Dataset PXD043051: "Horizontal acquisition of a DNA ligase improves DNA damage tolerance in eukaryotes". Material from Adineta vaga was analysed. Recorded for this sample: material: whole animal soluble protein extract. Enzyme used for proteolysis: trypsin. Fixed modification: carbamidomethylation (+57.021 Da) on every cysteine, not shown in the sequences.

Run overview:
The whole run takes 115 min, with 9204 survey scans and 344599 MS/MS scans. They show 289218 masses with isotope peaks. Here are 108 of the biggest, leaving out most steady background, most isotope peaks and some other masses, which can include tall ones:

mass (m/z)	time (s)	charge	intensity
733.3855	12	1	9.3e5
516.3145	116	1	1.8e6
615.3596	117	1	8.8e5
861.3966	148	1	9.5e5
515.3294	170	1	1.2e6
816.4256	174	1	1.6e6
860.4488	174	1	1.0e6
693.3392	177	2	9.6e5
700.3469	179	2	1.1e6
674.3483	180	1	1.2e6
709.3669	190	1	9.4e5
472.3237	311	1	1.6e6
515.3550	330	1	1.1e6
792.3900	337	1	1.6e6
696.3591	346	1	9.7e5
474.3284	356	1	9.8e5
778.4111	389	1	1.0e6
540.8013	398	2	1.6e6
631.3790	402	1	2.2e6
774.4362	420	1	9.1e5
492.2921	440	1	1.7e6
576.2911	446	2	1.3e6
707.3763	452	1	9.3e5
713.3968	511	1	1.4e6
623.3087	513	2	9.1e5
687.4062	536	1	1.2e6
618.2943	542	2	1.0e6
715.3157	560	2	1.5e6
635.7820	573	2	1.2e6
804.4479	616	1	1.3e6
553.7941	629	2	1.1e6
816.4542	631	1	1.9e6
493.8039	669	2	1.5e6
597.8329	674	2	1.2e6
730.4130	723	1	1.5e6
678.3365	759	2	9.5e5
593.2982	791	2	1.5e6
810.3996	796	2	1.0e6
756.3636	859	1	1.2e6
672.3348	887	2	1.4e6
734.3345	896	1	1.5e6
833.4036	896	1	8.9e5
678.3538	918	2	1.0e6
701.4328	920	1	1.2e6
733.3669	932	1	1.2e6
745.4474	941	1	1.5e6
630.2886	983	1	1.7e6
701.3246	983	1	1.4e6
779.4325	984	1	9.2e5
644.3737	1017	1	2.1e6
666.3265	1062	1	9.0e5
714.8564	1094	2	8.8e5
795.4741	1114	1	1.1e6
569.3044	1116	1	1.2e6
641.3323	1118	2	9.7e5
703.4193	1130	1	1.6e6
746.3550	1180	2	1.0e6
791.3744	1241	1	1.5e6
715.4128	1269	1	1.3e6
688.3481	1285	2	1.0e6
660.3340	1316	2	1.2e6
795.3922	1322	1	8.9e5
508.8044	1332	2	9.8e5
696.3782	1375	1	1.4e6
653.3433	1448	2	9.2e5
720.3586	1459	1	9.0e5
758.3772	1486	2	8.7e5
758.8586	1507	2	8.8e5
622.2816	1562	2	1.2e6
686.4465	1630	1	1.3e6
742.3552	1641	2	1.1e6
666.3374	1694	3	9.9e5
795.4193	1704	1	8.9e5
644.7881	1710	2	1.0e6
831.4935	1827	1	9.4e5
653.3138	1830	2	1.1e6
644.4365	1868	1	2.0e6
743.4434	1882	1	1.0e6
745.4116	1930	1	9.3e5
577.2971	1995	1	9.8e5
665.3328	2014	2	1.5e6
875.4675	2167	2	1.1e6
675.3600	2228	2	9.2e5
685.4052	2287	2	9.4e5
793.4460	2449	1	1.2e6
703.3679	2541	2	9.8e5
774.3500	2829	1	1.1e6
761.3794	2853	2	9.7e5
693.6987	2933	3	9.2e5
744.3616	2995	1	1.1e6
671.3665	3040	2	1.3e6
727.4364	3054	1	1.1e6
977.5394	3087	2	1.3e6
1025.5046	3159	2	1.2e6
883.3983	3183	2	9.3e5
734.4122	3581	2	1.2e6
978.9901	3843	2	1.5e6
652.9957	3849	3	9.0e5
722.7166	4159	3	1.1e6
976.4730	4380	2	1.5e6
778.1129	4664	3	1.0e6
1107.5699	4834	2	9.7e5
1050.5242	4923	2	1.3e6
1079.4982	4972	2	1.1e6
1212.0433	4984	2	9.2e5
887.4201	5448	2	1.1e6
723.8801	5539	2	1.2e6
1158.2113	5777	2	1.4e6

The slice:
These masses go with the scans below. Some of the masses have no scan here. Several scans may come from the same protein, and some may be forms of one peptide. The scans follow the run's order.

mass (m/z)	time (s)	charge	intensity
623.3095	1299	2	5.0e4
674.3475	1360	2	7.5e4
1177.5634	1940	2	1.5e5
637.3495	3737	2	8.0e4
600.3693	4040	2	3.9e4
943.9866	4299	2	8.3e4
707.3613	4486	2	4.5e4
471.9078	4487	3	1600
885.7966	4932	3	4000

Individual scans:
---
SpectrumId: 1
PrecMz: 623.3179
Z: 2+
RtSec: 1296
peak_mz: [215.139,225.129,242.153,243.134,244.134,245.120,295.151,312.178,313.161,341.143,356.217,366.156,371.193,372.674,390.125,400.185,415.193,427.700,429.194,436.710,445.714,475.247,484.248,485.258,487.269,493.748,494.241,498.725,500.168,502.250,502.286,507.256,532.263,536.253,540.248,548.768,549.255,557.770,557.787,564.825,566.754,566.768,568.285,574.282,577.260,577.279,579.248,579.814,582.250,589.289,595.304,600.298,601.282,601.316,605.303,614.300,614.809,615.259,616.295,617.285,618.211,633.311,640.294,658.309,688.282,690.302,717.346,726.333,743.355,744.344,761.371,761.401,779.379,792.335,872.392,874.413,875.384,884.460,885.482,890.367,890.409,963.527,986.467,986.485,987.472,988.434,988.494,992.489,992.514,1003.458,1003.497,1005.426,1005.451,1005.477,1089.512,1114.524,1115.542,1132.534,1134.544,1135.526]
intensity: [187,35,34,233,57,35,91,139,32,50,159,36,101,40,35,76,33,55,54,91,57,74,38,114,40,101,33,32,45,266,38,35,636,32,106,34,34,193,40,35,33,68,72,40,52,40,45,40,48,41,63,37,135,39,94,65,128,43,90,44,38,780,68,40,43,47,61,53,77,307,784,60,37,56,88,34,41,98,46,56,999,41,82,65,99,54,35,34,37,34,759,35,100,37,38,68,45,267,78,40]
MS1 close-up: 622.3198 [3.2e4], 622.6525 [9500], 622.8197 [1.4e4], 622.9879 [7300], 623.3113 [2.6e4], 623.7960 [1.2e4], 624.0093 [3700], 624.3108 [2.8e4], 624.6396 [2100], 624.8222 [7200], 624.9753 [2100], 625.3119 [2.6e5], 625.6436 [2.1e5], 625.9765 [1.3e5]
Fragment matches: a2 at 215.139; b2 at 243.134; y2-NH3 at 295.151; y2 at 312.178; b3 at 356.217; int(IEQ) at 371.193; y6-NH3++ at 372.674; y7-H2O++ at 436.710; y7++ at 445.714; y3 at 475.247; b4 at 485.258; y8++ at 502.250; y4 at 532.263; b9++ at 536.253; y9-H2O++ at 557.770; y9++ at 566.768; b5-H2O at 595.304; p-H2O++ at 614.300; p-NH3++ at 614.809; y5-NH3 at 616.295; y5 at 633.311; y6-H2O at 743.355; y6-NH3 at 744.344; y6 at 761.371; y7-H2O at 872.392; y7 at 890.409; y8-NH3 at 986.467; y8-NH3 isotope at 987.472; y8 at 1003.497; y9-H2O at 1114.524; y9 at 1132.534
Sequence: IEIEQTGYHR
ID confidence: 0.99
Lower-ranked matches: none close
Source protein: Chromo domain-containing protein (EDS130_LOCUS12442, A0A814D6R0, Adineta ricciae)

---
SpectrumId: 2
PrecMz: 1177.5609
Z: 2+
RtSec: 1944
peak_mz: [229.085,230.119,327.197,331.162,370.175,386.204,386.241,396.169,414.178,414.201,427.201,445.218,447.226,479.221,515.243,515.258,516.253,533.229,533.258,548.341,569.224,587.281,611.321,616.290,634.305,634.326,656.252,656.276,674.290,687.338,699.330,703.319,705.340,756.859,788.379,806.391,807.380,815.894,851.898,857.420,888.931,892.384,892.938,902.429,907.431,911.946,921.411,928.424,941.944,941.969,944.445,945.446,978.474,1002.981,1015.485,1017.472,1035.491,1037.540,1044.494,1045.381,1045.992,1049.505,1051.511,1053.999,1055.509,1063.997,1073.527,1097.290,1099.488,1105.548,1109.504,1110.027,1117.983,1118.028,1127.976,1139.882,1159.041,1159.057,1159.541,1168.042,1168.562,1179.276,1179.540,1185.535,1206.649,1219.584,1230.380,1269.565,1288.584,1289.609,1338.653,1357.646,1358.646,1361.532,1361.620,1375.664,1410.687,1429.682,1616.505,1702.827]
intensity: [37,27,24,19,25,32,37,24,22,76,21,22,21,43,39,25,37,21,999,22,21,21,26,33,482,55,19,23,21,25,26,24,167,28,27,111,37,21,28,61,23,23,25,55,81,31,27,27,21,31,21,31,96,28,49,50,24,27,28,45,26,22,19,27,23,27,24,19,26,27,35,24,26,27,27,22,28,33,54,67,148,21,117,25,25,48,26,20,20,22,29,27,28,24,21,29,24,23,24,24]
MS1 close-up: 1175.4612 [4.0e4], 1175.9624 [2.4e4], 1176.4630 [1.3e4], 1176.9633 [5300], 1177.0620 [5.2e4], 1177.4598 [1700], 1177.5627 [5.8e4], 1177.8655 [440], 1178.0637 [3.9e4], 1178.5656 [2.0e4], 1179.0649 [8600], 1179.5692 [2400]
Fragment matches: -
Sequence: unidentified

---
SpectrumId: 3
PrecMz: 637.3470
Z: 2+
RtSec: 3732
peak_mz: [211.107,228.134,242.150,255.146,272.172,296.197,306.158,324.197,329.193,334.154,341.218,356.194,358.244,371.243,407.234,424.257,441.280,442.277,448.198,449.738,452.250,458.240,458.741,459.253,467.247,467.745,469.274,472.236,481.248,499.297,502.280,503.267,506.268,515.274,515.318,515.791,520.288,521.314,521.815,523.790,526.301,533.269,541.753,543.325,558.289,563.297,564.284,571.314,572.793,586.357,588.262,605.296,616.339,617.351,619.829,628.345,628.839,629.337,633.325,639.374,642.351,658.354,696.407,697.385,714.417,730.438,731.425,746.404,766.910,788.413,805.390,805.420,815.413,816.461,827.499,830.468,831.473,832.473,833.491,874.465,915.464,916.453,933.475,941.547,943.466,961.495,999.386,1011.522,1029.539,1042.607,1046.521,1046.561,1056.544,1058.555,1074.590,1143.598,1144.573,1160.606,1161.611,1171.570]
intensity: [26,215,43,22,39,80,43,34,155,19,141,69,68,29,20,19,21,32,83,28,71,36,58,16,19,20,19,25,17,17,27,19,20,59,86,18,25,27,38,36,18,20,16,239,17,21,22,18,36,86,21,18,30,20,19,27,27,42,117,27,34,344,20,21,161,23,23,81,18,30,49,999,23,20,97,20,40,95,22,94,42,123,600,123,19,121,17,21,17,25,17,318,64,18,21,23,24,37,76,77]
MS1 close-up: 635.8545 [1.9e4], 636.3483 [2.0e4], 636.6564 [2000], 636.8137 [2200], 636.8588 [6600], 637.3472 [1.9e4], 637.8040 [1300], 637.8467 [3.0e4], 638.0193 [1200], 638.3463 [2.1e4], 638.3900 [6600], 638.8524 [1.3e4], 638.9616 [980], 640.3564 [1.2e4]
Fragment matches: b2-NH3 at 211.107; b2 at 228.134; int(LQ) at 242.150; y2-NH3 at 255.146; y2 at 272.172; y3 at 329.193; b3 at 341.218; int(NLQ) at 356.194; a4 at 441.280; y4 at 442.277; b4-NH3 at 452.250; y8-H2O++ at 458.240; y8++ at 467.247; y8++ isotope at 467.745; b4 at 469.274; y9-NH3++ at 515.274; y9++ at 523.790; y5-NH3 at 526.301; y5 at 543.325; b5 at 616.339; p-H2O++ at 628.345; p-NH3++ at 628.839; y6 at 658.354; y7 at 805.420; y8-H2O at 915.464; y8-NH3 at 916.453; y8 at 933.475; y9-NH3 at 1029.539; y9 at 1046.561; y10 at 1160.606
Sequence: LNLQFDTLGPR
ID confidence: 0.99
Lower-ranked matches: none close
Source protein: Tropomodulin (EDS130_LOCUS24188, A0A814UV11, Adineta ricciae)

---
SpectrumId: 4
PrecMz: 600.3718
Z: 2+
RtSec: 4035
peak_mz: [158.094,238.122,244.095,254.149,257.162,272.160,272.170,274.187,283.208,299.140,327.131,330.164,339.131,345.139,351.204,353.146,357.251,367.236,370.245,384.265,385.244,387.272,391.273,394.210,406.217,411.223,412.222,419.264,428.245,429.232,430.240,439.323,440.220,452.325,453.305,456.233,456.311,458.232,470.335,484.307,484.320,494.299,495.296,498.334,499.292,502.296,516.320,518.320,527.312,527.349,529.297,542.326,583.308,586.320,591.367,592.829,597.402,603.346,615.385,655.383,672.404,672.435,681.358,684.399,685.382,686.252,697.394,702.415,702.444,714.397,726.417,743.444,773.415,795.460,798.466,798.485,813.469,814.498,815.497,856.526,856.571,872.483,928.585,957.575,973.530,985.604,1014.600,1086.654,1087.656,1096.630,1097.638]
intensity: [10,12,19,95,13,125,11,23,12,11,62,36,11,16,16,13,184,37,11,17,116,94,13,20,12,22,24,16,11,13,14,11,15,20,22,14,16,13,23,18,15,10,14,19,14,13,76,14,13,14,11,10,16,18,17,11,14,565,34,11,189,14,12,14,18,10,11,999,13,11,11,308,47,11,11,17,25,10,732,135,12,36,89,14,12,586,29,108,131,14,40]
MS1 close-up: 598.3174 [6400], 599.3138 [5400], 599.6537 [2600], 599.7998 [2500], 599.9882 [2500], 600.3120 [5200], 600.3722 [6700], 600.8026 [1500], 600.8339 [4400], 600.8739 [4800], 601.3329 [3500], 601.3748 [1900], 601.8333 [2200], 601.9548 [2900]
Fragment matches: y1-NH3 at 158.094; b3-H2O at 254.149; y2-NH3 at 257.162; b3 at 272.160; y2 at 274.187; int(ISE) at 330.164; a4 at 357.251; b4-H2O at 367.236; y3-NH3 at 370.245; b4 at 385.244; y3 at 387.272; int(VISE) at 429.232; b5 at 484.307; y4-NH3 at 499.292; y4 at 516.320; y5-NH3 at 586.320; p-H2O++ at 591.367; b6 at 597.402; y5 at 603.346; b8-H2O at 795.460; y7-NH3 at 798.466; b8 at 813.469; y7 at 815.497; y8 at 928.585; y9 at 985.604; y10 at 1086.654; y10 isotope at 1087.656
Sequence: LTGLVISEIVR
ID confidence: 0.99
Lower-ranked matches: none close
Source protein: Tropomodulin (EDS130_LOCUS24188, A0A814UV11, Adineta ricciae)

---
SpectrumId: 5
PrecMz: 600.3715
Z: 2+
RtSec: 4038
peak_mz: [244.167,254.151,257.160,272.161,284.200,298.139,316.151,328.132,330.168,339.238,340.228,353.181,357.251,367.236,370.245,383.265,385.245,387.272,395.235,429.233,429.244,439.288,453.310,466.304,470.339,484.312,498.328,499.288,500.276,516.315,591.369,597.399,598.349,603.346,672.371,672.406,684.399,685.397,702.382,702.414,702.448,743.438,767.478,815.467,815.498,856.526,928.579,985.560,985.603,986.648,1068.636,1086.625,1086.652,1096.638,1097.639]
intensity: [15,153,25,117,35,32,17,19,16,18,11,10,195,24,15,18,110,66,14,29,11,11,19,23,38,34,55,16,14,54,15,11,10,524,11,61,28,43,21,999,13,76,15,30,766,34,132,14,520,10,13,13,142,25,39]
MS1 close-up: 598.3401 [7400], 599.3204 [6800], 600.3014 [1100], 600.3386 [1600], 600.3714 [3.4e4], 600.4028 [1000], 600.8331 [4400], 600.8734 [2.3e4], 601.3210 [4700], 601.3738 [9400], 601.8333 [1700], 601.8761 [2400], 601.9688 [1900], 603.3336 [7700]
Same precursor as scan 4 and at about the same time. Shared peaks include that scan's b6, y3, y4, y5, y7, y8, y9 and y10.
Fragment matches: a3 at 244.167; b3-H2O at 254.151; y2-NH3 at 257.160; b3 at 272.161; int(ISE) at 330.168; a4 at 357.251; b4-H2O at 367.236; y3-NH3 at 370.245; int(GLVI) at 383.265; b4 at 385.245; y3 at 387.272; int(VISE) at 429.233; b5-H2O at 466.304; b5 at 484.312; y4-NH3 at 499.288; y4 at 516.315; p-H2O++ at 591.369; b6 at 597.399; y5 at 603.346; y7 at 815.498; y8 at 928.579; y9 at 985.603; y10-H2O at 1068.636; y10 at 1086.652
Sequence: LTGLVISEIVR
ID confidence: 0.99
Lower-ranked matches: none close
Source protein: Tropomodulin (EDS130_LOCUS24188, A0A814UV11, Adineta ricciae)

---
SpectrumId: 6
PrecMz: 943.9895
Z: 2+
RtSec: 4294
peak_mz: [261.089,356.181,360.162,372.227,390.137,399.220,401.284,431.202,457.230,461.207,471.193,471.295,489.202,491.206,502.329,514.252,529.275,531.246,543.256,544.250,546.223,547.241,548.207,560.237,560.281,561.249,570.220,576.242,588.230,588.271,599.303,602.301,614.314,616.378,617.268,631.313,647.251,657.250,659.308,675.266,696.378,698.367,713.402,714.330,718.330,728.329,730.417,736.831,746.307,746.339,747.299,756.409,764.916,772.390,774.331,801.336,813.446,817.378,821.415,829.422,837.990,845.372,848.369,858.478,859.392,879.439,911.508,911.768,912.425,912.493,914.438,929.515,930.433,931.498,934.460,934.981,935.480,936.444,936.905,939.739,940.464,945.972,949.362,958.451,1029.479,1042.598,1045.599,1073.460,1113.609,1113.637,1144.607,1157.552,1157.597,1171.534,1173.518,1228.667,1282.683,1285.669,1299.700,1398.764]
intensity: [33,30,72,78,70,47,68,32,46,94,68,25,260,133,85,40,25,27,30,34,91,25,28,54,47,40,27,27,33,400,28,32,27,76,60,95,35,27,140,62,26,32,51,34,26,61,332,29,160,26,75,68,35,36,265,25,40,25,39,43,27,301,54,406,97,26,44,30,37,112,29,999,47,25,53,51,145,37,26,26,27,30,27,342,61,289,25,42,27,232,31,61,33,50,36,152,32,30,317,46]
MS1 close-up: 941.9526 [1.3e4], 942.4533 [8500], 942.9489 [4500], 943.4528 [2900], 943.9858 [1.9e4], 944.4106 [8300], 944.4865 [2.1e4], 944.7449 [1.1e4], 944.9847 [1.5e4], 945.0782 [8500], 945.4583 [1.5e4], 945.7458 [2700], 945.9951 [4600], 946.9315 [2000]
Fragment matches: int(EM) at 261.089; b3 at 360.162; y3 at 401.284; a4 at 461.207; b4-H2O at 471.193; b4 at 489.202; y4 at 502.329; b5 at 588.271; y5 at 616.378; a6 at 631.313; b6 at 659.308; y6-NH3 at 713.402; y6 at 730.417; a7 at 746.339; b7 at 774.331; a8 at 817.378; y15-NH3++ at 821.415; b8 at 845.372; y7 at 858.478; y8-H2O at 911.508; y8-NH3 at 912.493; y8 at 929.515; p-H2O++ at 934.981; p-NH3++ at 935.480; b9 at 958.451; b10 at 1029.479; y9 at 1042.598; y10 at 1113.637; b11 at 1157.552; y11 at 1228.667; y12-NH3 at 1282.683; y12 at 1299.700; y13 at 1398.764
Sequence: VEMEVADAIAQNNTLLR
ID confidence: 0.80
Lower-ranked matches: VEMEVADAIAQNNTILR (0.20)
Mass alone cannot separate the I and L versions.
Source protein: Tropomodulin (EDS130_LOCUS24188, A0A814UV11, Adineta ricciae)

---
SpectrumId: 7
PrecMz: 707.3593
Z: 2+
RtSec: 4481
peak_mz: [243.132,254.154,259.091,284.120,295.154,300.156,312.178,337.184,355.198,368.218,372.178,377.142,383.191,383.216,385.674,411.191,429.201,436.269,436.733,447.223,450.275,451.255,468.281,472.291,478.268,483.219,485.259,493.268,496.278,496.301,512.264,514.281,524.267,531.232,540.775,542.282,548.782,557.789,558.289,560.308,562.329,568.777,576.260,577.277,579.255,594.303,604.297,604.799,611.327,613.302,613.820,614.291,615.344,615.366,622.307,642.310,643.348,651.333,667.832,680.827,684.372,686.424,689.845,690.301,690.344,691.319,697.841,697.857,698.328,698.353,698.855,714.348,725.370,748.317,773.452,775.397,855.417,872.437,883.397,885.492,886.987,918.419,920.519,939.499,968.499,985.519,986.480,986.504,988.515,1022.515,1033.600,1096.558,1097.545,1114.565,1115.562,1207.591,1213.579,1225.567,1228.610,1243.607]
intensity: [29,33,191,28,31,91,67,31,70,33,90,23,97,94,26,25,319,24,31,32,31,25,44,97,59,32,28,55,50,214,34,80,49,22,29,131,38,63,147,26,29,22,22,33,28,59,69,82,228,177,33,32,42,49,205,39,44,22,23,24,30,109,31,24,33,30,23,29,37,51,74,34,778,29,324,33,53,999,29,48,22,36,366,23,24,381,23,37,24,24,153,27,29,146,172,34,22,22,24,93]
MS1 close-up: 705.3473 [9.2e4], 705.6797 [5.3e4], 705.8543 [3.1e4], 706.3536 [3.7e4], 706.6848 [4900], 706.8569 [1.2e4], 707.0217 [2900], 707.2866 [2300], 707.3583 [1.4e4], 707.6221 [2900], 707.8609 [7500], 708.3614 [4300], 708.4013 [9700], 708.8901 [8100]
Fragment matches: int(IE) at 243.132; int(EE) at 259.091; y2-NH3 at 295.154; b3 at 300.156; y2 at 312.178; int(IEE) at 372.178; y3 at 383.216; b4-H2O at 411.191; b4 at 429.201; int(IEEL) at 485.259; y8++ at 493.268; y4 at 496.301; b5-H2O at 524.267; b5 at 542.282; y9-H2O++ at 548.782; y9++ at 557.789; y5-NH3 at 594.303; y5 at 611.327; y10-H2O++ at 613.302; y10++ at 622.307; p-H2O++ at 698.353; p-NH3++ at 698.855; y6 at 725.370; y7-NH3 at 855.417; y7 at 872.437; b8 at 918.419; y8-NH3 at 968.499; y8 at 985.519; y9-H2O at 1096.558; y9-NH3 at 1097.545; y9 at 1114.565; y9 isotope at 1115.562; y10 at 1243.607
Sequence: GIEELFNDLAHR
ID confidence: 0.99
Lower-ranked matches: none close
Source protein: Ras-related protein Rab-21 (IZO911_LOCUS40775, A0A815MT81, Adineta steineri)

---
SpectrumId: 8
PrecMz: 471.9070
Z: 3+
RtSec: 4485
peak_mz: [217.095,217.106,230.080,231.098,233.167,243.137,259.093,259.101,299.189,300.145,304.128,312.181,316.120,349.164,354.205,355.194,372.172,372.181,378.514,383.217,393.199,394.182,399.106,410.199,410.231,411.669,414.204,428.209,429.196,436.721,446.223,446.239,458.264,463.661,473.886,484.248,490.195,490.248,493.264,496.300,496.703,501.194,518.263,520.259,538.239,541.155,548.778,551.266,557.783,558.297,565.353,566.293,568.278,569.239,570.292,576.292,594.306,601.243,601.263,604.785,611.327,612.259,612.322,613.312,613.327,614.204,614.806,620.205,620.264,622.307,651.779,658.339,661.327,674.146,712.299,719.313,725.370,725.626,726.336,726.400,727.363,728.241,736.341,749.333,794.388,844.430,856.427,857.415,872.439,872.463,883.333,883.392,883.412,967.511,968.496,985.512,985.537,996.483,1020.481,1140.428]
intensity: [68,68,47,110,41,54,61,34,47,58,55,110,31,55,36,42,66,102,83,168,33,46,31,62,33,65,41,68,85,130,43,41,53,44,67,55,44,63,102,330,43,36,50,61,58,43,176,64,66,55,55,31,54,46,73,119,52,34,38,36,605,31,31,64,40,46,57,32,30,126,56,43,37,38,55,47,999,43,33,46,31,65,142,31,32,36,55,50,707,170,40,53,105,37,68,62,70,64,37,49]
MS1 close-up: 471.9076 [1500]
Same neutral mass as scan 7, in a different charge state and at about the same time. Recurring here: scan 7's y4, y5, y6, y7, y8, y8++, y9++ and y10++.
Fragment matches: int(EE-CO) at 231.098; int(EE) at 259.093; y2 at 312.181; y3 at 383.217; y7-NH3++ at 428.209; b4 at 429.196; y7++ at 436.721; y8++ at 493.264; y4 at 496.300; y9-H2O++ at 548.778; y9++ at 557.783; y5-NH3 at 594.306; y5 at 611.327; y10++ at 622.307; y6 at 725.370; y7 at 872.439; y8-H2O at 967.511; y8-NH3 at 968.496; y8 at 985.512
Sequence: GIEELFNDLAHR
ID confidence: 0.99
Lower-ranked matches: none close
Source protein: Ras-related protein Rab-21 (IZO911_LOCUS40775, A0A815MT81, Adineta steineri)

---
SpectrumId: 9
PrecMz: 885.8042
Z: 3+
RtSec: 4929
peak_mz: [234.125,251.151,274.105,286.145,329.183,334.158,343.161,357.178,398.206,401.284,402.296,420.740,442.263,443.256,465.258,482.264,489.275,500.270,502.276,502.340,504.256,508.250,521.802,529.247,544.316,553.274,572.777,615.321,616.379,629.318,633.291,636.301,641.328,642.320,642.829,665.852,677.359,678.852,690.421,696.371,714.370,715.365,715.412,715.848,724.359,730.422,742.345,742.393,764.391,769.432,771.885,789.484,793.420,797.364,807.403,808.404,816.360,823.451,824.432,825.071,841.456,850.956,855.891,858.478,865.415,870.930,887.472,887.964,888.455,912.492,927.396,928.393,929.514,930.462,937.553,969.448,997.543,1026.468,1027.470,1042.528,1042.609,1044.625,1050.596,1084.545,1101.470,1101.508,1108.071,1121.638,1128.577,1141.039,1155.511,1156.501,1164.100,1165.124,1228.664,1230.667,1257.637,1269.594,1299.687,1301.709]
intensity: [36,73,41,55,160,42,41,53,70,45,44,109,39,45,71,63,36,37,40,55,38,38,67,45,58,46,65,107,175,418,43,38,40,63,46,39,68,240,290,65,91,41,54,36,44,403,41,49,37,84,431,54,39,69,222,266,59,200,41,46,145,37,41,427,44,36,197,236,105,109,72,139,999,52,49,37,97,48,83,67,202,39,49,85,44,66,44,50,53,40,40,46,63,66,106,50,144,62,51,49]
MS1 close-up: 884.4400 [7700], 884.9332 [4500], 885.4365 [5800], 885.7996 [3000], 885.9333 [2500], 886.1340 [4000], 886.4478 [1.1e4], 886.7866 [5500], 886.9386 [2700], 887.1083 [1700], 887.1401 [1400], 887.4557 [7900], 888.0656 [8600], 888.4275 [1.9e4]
Fragment matches: b3 at 329.183; int(VADA) at 357.178; y3 at 401.284; y7-H2O++ at 420.740; b4 at 442.263; y8++ at 465.258; b5-NH3 at 482.264; y4 at 502.340; y9++ at 521.802; y5 at 616.379; b11++ at 629.318; b12++ at 678.852; b13++ at 714.370; y6 at 730.422; b7 at 769.432; b14++ at 771.885; b15++ at 807.403; y7-NH3 at 841.456; y7 at 858.478; y8-NH3 at 912.492; y8 at 929.514; b9 at 997.543; y9 at 1042.609; b10 at 1128.577; y21++ at 1164.100; y11 at 1228.664; b11 at 1257.637; y12 at 1299.687
Sequence: SQILGNRVEMEVADAIAQNNTLLR
ID confidence: 0.80
Lower-ranked matches: SQILGNRVEMEVADAIAQNNTILR (0.20)
Mass alone cannot separate the I and L versions.
Source protein: Tropomodulin (EDS130_LOCUS24188, A0A814UV11, Adineta ricciae)

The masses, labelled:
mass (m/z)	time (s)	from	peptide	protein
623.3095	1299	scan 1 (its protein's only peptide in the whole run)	IEIEQTGYHR	Chromo domain-containing protein (A0A814D6R0) (rests on one peptide)
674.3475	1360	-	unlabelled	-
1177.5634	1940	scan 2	unlabelled	-
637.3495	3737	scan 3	LNLQFDTLGPR	Tropomodulin (A0A814UV11)
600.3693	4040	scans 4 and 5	LTGLVISEIVR	Tropomodulin (A0A814UV11)
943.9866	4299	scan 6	VEMEVADAIAQNNTLLR (I or L uncertain)	Tropomodulin (A0A814UV11)
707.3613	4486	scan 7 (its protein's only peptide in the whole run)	GIEELFNDLAHR	Ras-related protein Rab-21 (A0A815MT81) (rests on one peptide)
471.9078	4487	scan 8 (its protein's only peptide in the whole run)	GIEELFNDLAHR	Ras-related protein Rab-21 (A0A815MT81) (rests on one peptide)
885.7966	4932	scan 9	SQILGNRVEMEVADAIAQNNTLLR (I or L uncertain)	Tropomodulin (A0A814UV11)

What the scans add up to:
- Scans 3, 4, 5, 6 and 9: 4 peptides of Tropomodulin (EDS130_LOCUS24188, A0A814UV11, Adineta ricciae). These scans cover residues 266-276 and 294-328 of its 350 residues.